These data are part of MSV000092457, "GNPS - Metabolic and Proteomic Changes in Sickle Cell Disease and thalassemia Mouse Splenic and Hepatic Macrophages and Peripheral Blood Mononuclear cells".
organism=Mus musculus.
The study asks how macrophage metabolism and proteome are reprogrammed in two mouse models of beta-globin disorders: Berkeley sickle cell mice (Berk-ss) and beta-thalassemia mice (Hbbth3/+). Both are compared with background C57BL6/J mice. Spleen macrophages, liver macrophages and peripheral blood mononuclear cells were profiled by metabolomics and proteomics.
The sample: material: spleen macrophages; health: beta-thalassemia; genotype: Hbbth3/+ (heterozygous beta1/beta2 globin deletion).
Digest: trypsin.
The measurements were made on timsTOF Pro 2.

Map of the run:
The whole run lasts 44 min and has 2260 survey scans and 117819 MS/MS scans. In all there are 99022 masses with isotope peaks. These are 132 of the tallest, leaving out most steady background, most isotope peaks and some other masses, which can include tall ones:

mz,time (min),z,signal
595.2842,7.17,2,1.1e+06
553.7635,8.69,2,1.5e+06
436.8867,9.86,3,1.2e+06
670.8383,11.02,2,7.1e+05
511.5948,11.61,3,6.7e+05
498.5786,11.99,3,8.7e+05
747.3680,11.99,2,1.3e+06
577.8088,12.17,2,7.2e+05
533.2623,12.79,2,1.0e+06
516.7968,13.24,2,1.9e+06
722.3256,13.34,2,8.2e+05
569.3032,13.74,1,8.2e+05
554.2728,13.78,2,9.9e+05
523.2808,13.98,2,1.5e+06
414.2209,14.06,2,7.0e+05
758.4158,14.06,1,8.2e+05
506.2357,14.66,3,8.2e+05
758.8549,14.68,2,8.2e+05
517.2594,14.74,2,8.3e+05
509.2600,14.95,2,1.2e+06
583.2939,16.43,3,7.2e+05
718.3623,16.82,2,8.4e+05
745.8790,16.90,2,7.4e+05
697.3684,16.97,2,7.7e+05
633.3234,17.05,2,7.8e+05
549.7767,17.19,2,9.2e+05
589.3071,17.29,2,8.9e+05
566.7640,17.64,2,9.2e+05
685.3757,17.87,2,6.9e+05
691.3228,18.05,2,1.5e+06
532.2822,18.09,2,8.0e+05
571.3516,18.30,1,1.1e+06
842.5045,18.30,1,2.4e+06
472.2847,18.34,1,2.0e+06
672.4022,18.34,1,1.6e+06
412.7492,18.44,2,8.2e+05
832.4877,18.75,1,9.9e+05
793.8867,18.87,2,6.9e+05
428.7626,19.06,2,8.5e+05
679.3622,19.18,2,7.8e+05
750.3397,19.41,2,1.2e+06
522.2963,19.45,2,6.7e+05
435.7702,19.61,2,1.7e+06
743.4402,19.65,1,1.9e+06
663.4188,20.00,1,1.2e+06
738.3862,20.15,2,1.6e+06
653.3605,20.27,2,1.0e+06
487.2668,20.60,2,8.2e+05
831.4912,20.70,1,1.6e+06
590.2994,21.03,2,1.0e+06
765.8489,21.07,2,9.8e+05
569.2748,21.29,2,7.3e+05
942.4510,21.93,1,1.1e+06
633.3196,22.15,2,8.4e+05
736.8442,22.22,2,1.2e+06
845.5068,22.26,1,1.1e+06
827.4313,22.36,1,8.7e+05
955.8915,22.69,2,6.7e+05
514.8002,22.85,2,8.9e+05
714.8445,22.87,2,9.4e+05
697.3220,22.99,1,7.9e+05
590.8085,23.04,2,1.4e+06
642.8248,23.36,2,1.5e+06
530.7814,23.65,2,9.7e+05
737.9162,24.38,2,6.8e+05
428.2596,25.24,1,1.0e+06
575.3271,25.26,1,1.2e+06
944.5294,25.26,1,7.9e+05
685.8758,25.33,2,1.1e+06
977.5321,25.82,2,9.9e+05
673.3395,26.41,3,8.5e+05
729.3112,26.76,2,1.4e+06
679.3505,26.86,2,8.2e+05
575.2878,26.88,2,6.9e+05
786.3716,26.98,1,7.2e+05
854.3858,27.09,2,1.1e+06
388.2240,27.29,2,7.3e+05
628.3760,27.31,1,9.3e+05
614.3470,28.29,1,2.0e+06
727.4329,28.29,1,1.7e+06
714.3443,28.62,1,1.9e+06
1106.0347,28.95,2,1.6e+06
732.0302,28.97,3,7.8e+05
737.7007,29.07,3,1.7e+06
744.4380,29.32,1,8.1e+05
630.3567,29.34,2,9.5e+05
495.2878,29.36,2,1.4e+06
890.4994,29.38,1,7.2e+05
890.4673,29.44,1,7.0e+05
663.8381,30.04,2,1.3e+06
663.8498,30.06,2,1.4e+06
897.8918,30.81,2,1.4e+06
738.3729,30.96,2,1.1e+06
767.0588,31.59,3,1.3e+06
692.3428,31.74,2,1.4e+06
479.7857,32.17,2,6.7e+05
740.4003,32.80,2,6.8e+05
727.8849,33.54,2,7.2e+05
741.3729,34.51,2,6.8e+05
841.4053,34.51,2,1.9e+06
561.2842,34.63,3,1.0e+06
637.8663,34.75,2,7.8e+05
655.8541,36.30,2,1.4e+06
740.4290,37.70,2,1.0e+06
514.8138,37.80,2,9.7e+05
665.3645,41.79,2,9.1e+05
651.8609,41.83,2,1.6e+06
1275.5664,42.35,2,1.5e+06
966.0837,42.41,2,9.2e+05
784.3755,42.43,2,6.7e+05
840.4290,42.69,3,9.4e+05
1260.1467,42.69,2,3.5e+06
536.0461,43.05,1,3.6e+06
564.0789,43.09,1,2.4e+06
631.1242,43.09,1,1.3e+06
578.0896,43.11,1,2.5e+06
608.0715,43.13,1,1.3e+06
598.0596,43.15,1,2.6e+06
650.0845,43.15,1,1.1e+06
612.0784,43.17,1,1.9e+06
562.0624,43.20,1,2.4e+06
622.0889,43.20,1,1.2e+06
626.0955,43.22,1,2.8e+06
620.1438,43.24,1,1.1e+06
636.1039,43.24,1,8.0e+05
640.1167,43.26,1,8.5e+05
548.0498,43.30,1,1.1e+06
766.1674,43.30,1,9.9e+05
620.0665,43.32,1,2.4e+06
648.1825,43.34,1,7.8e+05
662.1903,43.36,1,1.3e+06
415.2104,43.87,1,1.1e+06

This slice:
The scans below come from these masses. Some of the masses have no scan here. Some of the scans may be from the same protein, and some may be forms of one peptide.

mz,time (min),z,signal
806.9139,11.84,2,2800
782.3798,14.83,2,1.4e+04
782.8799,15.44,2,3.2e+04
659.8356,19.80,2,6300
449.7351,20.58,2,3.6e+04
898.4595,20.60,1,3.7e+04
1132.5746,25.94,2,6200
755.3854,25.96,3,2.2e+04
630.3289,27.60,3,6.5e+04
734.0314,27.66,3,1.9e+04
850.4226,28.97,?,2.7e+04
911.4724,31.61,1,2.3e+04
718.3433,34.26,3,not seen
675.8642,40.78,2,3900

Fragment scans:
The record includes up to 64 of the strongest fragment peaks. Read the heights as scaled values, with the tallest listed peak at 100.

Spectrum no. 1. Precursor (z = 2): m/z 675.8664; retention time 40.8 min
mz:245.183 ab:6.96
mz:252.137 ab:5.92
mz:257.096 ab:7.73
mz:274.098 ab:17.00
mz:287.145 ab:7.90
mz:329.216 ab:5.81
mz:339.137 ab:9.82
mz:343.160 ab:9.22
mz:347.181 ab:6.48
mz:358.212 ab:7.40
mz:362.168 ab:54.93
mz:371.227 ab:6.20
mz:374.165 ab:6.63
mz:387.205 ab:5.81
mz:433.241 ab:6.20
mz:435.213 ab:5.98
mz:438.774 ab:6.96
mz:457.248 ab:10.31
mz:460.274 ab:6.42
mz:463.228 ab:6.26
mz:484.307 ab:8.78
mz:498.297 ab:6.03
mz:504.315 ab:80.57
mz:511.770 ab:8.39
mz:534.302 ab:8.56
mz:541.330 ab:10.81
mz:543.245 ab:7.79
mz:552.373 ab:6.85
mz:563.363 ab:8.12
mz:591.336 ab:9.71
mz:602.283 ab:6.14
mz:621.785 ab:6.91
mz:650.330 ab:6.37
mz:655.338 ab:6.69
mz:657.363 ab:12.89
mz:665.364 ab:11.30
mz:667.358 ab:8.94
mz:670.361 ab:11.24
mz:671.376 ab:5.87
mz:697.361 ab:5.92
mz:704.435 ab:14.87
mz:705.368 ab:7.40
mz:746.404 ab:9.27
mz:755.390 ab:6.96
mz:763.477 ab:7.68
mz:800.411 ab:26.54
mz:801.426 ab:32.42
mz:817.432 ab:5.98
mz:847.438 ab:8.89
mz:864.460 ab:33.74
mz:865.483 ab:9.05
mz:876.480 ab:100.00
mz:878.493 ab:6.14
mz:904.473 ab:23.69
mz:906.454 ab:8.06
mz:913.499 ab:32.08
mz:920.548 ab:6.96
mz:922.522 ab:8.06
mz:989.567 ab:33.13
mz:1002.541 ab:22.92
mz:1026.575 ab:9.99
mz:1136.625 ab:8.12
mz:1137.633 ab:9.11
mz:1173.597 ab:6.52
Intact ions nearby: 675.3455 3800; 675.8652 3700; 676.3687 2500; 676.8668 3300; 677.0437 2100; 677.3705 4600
Fragment assignments: 358.21 is int PFI | 362.17 is b3 | 457.25 is b4-H2O | 504.32 is y4 | 667.36 is precursor-NH3++ | 704.44 is y6 | 876.48 is y8 | 989.57 is y9 | 1136.63 is y10 | 1137.63 is y10 isotope
Top hit: DVFLGDTVPFIK - 0.90
Likely interfering peptide: KLELSDNIISGGLEVLAEK (3+), giving 371.23 is b3 | 460.27 is y4 | 484.31 is b4 | 800.41 is b7 | 913.50 is b8 | 1002.54 is y10 | 1026.58 is b9

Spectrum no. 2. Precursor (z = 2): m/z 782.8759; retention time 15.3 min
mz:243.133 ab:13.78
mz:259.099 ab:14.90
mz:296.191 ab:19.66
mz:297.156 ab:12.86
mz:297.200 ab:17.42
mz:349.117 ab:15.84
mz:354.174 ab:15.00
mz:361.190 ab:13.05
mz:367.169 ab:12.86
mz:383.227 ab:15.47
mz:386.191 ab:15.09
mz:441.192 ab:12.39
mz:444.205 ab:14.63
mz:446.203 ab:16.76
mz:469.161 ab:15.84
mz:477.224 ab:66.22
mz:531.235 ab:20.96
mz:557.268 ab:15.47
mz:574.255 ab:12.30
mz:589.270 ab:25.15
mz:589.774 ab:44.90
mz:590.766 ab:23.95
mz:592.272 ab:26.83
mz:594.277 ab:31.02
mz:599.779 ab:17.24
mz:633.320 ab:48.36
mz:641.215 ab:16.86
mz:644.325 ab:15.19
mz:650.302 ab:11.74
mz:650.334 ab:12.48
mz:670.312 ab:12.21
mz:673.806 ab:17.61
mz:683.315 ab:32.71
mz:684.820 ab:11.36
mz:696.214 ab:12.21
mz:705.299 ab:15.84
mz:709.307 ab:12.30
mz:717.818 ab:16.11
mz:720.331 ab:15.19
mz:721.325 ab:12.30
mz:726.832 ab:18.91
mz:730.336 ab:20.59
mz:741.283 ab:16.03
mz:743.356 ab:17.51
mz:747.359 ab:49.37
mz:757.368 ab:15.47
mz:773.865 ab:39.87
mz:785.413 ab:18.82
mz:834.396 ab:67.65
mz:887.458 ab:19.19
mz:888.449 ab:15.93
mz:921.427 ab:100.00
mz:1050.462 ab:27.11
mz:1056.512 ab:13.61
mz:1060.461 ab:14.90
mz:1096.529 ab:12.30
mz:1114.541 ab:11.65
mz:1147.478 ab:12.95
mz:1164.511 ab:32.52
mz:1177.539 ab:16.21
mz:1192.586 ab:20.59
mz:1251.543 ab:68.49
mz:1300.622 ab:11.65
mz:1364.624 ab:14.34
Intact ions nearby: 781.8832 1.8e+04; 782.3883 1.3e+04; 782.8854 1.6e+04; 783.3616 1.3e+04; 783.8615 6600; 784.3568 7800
Fragment assignments: 383.23 is b4-H2O | 444.21 is int LSNE | 477.22 is y5 | 633.32 is y7 | 644.33 is b6 | 673.81 is y14-H2O++ | 717.82 is y15-NH3++ | 730.34 is y8-NH3 | 747.36 is y8 | 773.87 is precursor-H2O++ | 834.40 is y9 | 921.43 is y10 | 1050.46 is y11 | 1147.48 is y12-NH3 | 1164.51 is y12 | 1251.54 is y13 | 1364.62 is y14
Top hit: ISLSNESSNGVSAN(+0.98)GK - 0.90

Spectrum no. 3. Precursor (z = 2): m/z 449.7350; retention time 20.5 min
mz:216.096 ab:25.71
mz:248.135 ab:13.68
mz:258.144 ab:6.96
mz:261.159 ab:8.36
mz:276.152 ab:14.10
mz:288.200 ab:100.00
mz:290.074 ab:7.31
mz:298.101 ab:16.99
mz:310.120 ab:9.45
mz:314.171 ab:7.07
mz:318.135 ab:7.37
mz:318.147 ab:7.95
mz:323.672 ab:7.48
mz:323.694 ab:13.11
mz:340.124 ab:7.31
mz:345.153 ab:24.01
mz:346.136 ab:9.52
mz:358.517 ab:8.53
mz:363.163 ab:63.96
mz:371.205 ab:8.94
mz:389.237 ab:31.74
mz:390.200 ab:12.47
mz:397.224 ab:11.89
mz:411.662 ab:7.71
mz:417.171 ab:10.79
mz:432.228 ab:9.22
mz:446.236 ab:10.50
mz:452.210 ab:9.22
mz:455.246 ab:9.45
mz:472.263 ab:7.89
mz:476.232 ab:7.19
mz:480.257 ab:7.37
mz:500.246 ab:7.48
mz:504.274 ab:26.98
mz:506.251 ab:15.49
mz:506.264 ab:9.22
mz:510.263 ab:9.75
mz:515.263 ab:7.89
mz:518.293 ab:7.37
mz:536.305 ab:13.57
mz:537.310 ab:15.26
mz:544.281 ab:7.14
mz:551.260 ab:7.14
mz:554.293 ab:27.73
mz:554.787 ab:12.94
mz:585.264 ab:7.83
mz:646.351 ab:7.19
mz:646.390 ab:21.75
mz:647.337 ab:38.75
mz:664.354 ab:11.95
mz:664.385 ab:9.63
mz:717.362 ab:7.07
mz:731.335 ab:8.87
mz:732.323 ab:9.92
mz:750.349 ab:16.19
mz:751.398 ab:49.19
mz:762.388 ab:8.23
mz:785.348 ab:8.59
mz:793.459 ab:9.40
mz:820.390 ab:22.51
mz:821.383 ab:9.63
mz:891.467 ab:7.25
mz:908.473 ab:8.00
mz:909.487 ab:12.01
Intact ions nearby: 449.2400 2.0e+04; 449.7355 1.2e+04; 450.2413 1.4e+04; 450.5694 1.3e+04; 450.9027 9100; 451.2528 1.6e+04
Fragment assignments: 258.14 is y2-H2O | 276.15 is y2 | 345.15 is b3-H2O | 346.14 is b3-NH3 | 363.16 is b3 | 389.24 is y3 | 390.20 is int FLE | 518.29 is y4-H2O | 536.31 is y4 | 646.35 is y5-H2O | 647.34 is y5-NH3 | 664.35 is y5 | 751.40 is y6
Top hit: FSQFLEK - 0.99

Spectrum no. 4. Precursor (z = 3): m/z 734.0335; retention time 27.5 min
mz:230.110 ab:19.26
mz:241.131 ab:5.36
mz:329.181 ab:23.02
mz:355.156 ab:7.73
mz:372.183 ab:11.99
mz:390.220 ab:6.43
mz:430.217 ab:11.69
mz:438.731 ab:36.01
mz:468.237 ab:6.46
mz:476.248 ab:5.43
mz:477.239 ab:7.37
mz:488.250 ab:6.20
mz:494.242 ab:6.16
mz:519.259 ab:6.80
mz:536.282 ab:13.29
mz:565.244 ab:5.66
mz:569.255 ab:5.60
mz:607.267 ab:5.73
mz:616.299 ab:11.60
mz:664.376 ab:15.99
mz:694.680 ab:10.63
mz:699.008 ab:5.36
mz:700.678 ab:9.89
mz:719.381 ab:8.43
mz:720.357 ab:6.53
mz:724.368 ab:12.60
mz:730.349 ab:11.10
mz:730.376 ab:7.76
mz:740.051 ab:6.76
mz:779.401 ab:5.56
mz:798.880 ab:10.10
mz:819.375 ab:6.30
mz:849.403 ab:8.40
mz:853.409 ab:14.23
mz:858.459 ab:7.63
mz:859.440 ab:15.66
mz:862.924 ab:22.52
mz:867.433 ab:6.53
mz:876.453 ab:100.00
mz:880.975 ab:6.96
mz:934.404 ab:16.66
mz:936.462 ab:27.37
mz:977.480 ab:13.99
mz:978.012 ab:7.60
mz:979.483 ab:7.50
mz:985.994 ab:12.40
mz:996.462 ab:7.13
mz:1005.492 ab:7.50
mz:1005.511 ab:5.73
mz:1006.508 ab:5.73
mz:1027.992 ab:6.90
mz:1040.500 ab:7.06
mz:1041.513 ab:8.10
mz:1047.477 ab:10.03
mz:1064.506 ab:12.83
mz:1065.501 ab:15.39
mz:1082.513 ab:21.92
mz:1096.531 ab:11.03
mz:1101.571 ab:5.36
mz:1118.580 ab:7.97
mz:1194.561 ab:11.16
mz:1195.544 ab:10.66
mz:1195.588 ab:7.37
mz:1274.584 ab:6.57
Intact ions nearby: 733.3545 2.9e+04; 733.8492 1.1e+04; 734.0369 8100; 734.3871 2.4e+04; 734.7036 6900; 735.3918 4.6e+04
Fragment assignments: 230.11 is b2 | 329.18 is b3 | 372.18 is y3-NH3 | 430.22 is y7-NH3++ | 438.73 is y7++ | 468.24 is b8-H2O++ | 476.25 is b4 | 477.24 is b8++ | 488.25 is int PDKF | 494.24 is y8-H2O++ | 519.26 is y4-NH3 | 536.28 is y4 | 664.38 is y5 | 730.35 is int PDKFQN | 779.40 is y6 | 798.88 is y13++ | 849.40 is b7-NH3 | 862.92 is y14++ | 876.45 is y7 | 936.46 is y15++ | 977.48 is y16-NH3++ | 985.99 is y16++ | 1005.49 is y8 | 1041.51 is y17-NH3++ | 1064.51 is b9-H2O | 1065.50 is b9-H2O isotope | 1082.51 is b9 | 1118.58 is y9 | 1195.59 is b10
Top hit: TQVFKDFSELEPDKFQNK - 0.99

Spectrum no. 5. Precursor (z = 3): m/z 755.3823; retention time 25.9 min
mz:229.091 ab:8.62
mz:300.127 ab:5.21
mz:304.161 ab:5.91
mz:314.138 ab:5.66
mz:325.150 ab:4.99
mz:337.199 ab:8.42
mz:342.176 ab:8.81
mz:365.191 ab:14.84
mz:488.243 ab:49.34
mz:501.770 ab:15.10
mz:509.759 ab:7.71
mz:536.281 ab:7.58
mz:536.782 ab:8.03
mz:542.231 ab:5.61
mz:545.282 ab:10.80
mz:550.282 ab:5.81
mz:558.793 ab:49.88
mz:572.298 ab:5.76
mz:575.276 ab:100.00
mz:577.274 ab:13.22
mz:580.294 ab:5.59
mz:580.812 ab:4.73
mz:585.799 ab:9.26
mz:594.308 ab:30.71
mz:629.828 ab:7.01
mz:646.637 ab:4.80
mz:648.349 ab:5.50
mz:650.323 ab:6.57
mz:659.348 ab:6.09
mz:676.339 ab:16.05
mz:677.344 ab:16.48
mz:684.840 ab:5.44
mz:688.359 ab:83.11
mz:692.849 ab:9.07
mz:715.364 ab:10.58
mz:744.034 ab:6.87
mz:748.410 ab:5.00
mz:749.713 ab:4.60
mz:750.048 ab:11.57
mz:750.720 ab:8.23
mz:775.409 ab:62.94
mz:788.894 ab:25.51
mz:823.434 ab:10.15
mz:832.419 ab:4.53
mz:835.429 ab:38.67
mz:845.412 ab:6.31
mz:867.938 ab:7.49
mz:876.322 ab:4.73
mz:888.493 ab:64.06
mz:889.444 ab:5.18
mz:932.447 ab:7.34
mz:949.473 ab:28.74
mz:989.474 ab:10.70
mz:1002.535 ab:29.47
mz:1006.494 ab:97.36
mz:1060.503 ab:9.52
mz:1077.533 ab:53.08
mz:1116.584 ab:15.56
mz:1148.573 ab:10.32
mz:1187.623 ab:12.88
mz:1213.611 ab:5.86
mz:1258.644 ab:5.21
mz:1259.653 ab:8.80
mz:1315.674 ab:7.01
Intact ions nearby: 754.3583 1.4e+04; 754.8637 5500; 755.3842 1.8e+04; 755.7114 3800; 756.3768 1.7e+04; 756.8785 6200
Fragment assignments: 229.09 is int NN | 304.16 is y2 | 337.20 is a4 | 342.18 is int INN | 365.19 is b4 | 488.24 is y4 | 501.77 is b10++ | 550.28 is b11-NH3++ | 558.79 is b11++ | 575.28 is y5 | 577.27 is b6 | 585.80 is b12-NH3++ | 594.31 is b12++ | 629.83 is b13++ | 648.35 is a7 | 676.34 is b7 | 688.36 is y6 | 715.36 is b15++ | 749.71 is precursor-NH3+++ | 750.05 is precursor-NH3+++ isotope | 775.41 is b8 | 788.89 is b16++ | 835.43 is y7 | 888.49 is b9 | 932.45 is y8-NH3 | 949.47 is y8 | 989.47 is y9-NH3 | 1002.54 is b10 | 1006.49 is y9 | 1060.50 is y10-NH3 | 1077.53 is y10 | 1116.58 is b11 | 1148.57 is y11 | 1187.62 is b12 | 1258.64 is b13 | 1315.67 is b14
Top hit: VAGHPDVVINNAAGNFISPSER - 0.99

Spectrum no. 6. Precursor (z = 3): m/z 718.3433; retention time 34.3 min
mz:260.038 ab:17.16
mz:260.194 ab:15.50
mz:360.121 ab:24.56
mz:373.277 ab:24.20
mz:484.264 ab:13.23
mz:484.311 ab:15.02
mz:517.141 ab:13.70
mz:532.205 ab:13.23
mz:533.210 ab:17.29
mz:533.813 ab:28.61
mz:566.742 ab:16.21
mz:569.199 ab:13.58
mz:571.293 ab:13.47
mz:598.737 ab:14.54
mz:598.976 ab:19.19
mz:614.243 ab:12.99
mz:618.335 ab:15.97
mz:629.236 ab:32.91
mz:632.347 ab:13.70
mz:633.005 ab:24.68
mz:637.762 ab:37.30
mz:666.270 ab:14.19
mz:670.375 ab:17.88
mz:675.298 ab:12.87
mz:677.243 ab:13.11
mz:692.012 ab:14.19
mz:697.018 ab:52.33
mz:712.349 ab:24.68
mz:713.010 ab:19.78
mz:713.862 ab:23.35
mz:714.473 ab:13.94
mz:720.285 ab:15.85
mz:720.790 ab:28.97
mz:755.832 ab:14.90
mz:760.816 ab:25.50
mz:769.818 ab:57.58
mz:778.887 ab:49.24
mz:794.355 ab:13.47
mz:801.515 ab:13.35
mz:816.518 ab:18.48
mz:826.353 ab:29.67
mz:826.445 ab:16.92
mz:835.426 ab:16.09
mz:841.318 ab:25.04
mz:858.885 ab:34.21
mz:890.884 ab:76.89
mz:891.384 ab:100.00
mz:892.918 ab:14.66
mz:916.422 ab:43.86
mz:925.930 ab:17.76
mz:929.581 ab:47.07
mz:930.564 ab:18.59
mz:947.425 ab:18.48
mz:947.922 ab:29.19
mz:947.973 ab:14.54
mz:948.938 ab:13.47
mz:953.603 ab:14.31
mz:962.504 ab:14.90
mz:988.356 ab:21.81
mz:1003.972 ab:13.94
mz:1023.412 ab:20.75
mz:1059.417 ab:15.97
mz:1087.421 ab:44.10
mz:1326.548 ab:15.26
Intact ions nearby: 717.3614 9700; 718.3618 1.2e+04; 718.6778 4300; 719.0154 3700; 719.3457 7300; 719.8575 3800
Fragment assignments: 260.19 is y2 | 360.12 is int PDM(+15.99) | 373.28 is y3 | 484.31 is y4-H2O | 533.81 is y9++ | 629.24 is b5 | 697.02 is precursor-CH4SO+++ | 712.35 is precursor-H2O+++ | 714.47 is y6 | 720.29 is b12++ | 760.82 is b13-H2O++ | 769.82 is b13++ | 826.35 is b14++ | 841.32 is b7 | 890.88 is b15++ | 891.38 is b15++ isotope | 929.58 is y8 | 947.43 is b16++ | 947.92 is b16++ isotope | 988.36 is b8 | 1003.97 is b17++ | 1023.41 is b9-CH4SO | 1059.42 is a9 | 1087.42 is b9
Top hit: C(+39.99)DVRDPDM(+15.99)VHNTVLELIK - 0.70

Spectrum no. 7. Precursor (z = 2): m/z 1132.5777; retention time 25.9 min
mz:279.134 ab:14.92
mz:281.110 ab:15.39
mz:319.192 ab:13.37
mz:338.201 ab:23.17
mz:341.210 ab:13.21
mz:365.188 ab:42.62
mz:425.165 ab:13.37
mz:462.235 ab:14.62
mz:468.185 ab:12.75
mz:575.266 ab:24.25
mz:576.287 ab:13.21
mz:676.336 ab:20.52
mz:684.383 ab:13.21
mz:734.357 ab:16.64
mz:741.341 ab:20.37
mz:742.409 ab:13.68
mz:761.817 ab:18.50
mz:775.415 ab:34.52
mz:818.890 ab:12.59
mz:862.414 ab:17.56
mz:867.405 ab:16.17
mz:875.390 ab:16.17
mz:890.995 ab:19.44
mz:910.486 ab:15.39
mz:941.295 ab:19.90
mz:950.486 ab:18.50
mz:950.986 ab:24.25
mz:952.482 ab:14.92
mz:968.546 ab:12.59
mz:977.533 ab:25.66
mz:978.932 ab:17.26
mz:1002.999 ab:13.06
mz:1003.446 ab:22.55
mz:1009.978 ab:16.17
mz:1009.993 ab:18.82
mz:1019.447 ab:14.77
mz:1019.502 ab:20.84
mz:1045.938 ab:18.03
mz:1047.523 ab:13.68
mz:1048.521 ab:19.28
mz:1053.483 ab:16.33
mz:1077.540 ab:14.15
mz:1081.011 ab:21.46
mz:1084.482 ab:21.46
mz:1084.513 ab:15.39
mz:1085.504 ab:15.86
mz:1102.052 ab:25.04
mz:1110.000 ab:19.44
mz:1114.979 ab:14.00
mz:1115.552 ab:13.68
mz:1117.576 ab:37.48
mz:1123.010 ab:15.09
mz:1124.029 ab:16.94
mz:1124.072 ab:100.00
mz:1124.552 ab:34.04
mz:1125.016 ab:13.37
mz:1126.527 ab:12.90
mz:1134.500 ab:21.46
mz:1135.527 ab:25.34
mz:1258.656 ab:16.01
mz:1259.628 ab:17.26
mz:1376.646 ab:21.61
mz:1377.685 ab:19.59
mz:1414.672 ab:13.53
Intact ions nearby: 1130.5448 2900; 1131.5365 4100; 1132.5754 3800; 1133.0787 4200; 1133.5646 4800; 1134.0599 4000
The same neutral mass as scan 5, at another charge and at about the same time. Recurring here: that scan's b4, b7, b8, b13 and y10.
Fragment assignments: 365.19 is b4 | 462.24 is int NFIS | 676.34 is b7 | 775.42 is b8 | 950.49 is y18++ | 950.99 is y18++ isotope | 1009.99 is y19-H2O++ | 1047.52 is y20++ | 1077.54 is y10 | 1124.07 is precursor-NH3++ | 1258.66 is b13 | 1376.65 is y13
Top hit: VAGHPDVVINNAAGNFISPSER - 0.90

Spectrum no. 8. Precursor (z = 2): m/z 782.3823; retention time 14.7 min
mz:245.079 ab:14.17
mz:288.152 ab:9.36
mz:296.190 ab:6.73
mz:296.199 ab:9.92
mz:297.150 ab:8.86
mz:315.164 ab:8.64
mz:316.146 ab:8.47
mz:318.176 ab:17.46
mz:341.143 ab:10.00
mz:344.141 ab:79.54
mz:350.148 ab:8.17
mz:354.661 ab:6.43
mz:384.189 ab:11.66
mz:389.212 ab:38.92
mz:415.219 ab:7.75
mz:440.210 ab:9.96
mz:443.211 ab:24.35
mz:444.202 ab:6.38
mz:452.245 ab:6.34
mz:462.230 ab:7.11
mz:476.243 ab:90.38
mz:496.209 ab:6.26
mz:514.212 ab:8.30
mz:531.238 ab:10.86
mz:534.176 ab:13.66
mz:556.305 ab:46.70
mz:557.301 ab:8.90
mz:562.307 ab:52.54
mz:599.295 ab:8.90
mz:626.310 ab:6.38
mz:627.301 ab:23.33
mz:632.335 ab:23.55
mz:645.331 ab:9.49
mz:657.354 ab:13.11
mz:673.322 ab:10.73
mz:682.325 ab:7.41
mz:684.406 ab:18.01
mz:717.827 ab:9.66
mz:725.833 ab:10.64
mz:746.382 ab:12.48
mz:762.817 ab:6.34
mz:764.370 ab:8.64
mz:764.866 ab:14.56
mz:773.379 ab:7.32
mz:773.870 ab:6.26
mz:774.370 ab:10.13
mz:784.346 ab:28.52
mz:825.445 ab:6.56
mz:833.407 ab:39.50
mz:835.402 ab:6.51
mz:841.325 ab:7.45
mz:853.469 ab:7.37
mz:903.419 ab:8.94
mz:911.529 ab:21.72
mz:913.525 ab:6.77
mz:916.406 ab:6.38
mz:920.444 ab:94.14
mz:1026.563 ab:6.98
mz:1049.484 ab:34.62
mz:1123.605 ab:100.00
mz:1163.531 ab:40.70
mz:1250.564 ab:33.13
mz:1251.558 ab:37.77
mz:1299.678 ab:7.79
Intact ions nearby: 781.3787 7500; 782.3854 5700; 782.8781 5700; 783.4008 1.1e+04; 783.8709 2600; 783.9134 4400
Against scan 2, the neutral mass is about 0.99 Da lighter. Moved by the same mass: scan 2's y5 to 476.24, y7 to 632.34, y8 to 746.38, y9 to 833.41, y10 to 920.44.
Fragment assignments: 288.15 is int SLS | 296.20 is b3-H2O | 315.16 is int LSN | 318.18 is y3 | 389.21 is y4 | 476.24 is y5 | 557.30 is y6-H2O | 626.31 is b6-H2O | 627.30 is b6-NH3 | 632.34 is y7 | 673.32 is y14-H2O++ | 682.33 is y14++ | 725.83 is y15++ | 746.38 is y8 | 773.38 is precursor-H2O++ | 773.87 is precursor-NH3++ | 774.37 is precursor-NH3++ isotope | 833.41 is y9 | 903.42 is y10-NH3 | 920.44 is y10 | 1049.48 is y11 | 1163.53 is y12 | 1250.56 is y13 | 1251.56 is y13 isotope
Top hit: ISLSNESSNGVSANGK - 0.99

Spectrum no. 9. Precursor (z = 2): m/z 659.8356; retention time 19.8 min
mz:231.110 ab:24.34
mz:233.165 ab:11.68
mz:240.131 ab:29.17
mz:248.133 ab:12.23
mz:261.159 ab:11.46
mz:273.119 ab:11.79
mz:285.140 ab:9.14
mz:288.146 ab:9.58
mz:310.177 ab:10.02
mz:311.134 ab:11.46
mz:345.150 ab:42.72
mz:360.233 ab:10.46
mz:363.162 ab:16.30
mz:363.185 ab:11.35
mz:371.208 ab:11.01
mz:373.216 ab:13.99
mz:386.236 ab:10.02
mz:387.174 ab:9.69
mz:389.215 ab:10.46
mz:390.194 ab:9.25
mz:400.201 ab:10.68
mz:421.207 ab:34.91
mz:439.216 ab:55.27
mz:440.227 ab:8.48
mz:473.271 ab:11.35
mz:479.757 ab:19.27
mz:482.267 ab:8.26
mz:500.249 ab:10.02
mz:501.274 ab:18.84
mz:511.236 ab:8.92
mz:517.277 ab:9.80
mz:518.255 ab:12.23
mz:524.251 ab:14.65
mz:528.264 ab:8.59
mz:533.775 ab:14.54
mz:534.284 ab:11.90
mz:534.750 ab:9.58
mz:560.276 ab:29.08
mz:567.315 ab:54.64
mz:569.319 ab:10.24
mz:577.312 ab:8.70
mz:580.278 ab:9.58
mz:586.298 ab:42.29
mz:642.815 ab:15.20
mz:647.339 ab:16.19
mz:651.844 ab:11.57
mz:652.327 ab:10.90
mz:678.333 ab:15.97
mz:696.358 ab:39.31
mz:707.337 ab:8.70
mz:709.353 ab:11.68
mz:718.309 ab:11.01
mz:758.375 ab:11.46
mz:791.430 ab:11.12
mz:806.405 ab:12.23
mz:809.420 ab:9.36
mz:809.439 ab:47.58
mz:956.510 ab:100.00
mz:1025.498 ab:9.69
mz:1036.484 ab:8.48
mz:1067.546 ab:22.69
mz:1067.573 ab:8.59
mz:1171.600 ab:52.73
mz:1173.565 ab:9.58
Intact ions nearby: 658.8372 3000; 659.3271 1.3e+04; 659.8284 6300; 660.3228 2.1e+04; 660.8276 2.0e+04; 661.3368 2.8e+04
Against scan 3, the neutral mass is about 420.20 Da heavier. Shared peaks include scan 3's b3. Moved by the same mass: that scan's y2 to 696.36 (y5 here), y3 to 809.44 (y6 here), y4 to 956.51 (y7 here), y6 to 1171.60 (y9 here).
Fragment assignments: 233.17 is int FL-CO | 261.16 is int FL | 310.18 is y2 | 363.16 is b3 | 389.22 is int QFL | 421.21 is y3-H2O | 439.22 is y3 | 567.32 is y4 | 586.30 is y9++ | 696.36 is y5 | 791.43 is y6-H2O | 809.44 is y6 | 956.51 is y7 | 1067.55 is y8-NH3 | 1171.60 is y9
Top hit: FSQFLEKEYK - 0.99

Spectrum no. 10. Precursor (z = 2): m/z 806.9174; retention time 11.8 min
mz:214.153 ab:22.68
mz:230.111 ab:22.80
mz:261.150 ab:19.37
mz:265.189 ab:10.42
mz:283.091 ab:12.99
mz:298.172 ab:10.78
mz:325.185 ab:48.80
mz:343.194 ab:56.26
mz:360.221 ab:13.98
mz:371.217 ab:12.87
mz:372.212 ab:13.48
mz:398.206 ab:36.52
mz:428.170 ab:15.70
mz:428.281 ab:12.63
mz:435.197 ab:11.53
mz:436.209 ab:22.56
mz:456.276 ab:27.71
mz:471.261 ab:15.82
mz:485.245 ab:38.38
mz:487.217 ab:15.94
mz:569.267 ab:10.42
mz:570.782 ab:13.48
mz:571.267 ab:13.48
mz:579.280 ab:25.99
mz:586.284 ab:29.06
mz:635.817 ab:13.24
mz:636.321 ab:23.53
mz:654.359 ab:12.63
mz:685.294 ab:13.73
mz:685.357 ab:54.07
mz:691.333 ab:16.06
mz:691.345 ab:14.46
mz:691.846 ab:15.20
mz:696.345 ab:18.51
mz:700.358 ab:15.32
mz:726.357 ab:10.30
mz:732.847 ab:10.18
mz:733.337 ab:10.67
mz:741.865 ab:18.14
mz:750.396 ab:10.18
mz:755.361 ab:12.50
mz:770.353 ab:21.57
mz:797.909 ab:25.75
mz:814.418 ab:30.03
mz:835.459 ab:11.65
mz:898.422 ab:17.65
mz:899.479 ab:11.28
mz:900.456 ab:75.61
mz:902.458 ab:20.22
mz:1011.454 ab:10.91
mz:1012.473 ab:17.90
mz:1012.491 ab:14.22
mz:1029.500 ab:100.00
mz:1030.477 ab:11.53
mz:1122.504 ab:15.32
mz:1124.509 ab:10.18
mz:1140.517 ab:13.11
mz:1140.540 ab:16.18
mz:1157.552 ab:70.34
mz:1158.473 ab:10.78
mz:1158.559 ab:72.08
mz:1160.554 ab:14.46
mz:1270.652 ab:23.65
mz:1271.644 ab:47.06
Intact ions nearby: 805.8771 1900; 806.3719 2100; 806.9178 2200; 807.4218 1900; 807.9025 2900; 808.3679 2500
Fragment assignments: 230.11 is int TQ | 325.19 is b3-H2O | 343.19 is b3 | 398.21 is y7-H2O++ | 456.28 is b4 | 485.25 is y4 | 569.27 is y5-NH3 | 579.28 is y10++ | 586.28 is y5 | 635.82 is y11++ | 685.36 is y6 | 691.35 is y12-NH3++ | 691.85 is y12-NH3++ isotope | 696.35 is b6-NH3 | 741.87 is y13-NH3++ | 797.91 is precursor-H2O++ | 900.46 is y8 | 1012.47 is y9-NH3 | 1029.50 is y9 | 1140.52 is y10-NH3 | 1157.55 is y10 | 1158.56 is y10 isotope | 1270.65 is y11
Top hit: LTQIQESQVTSHNK - 0.99

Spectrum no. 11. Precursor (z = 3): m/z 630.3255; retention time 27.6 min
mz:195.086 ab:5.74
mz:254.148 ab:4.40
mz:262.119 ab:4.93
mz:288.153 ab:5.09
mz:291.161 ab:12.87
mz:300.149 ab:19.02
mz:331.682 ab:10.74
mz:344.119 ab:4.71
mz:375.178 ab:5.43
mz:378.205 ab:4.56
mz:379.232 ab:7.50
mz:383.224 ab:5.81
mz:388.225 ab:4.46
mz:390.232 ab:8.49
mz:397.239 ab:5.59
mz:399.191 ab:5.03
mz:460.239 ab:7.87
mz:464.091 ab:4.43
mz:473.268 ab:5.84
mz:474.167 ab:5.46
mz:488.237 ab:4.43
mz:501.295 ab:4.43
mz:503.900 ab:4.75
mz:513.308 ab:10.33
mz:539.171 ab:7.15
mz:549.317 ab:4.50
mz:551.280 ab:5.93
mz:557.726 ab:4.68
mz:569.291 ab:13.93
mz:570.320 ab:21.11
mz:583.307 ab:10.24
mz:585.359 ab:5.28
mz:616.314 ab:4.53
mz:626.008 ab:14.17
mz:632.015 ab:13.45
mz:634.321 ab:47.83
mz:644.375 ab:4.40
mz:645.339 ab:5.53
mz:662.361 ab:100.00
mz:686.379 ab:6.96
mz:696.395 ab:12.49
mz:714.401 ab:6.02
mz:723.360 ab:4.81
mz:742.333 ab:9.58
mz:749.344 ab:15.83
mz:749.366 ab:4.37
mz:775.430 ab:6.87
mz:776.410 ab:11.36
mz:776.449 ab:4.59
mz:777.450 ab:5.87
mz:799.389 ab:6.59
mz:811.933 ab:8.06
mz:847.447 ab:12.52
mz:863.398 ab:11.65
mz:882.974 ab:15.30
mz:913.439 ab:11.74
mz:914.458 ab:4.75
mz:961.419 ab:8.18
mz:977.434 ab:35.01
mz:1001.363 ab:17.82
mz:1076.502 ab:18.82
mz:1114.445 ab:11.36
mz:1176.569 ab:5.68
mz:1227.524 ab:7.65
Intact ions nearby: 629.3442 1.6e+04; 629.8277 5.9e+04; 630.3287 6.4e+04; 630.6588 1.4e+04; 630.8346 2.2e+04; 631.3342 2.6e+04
Fragment assignments: 288.15 is int TSV | 291.16 is y3 | 344.12 is int NND | 375.18 is y7++ | 390.23 is y4 | 397.24 is b4-H2O | 473.27 is y5-CH4SO | 474.17 is int NDPM(+15.99) | 570.32 is y6-CH4SO | 585.36 is b6 | 616.31 is y6-H2O | 634.32 is y6 | 696.40 is b7-H2O | 714.40 is b7 | 749.34 is y7 | 799.39 is y8-CH4SO | 863.40 is y8 | 913.44 is y9-CH4SO | 977.43 is y9 | 1076.50 is y10
Top hit: LITSVAEVVNNDPM(+15.99)VGSK - 0.99

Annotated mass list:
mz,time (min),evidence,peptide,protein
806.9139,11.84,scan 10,LTQIQESQVTSHNK,Rtf1
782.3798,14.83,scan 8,ISLSNESSNGVSANGK,Pygl
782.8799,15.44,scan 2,ISLSNESSNGVSAN(+0.98)GK,Pygl
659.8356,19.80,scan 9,FSQFLEKEYK,Pygl
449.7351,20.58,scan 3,FSQFLEK,Pygl
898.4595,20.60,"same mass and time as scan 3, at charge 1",FSQFLEK,Pygl
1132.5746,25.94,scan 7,VAGHPDVVINNAAGNFISPSER,Decr1
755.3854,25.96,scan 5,VAGHPDVVINNAAGNFISPSER,Decr1
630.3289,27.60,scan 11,LITSVAEVVNNDPM(+15.99)VGSK,Pygl
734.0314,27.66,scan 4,TQVFKDFSELEPDKFQNK,Pygl
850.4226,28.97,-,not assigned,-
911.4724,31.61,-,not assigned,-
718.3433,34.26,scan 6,C(+39.99)DVRDPDM(+15.99)VHNTVLELIK (uncertain),"Decr1, if the peptide is right"
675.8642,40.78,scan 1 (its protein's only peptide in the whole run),DVFLGDTVPFIK,Pdzd8 (rests on one peptide)

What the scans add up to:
- Scans 2, 3, 4, 8, 9 and 11: 5 peptides of Glycogen phosphorylase, liver form (Pygl, Q9ET01). These scans cover residues 466-483, 546-555, 623-640 and 835-850 of its 850 residues.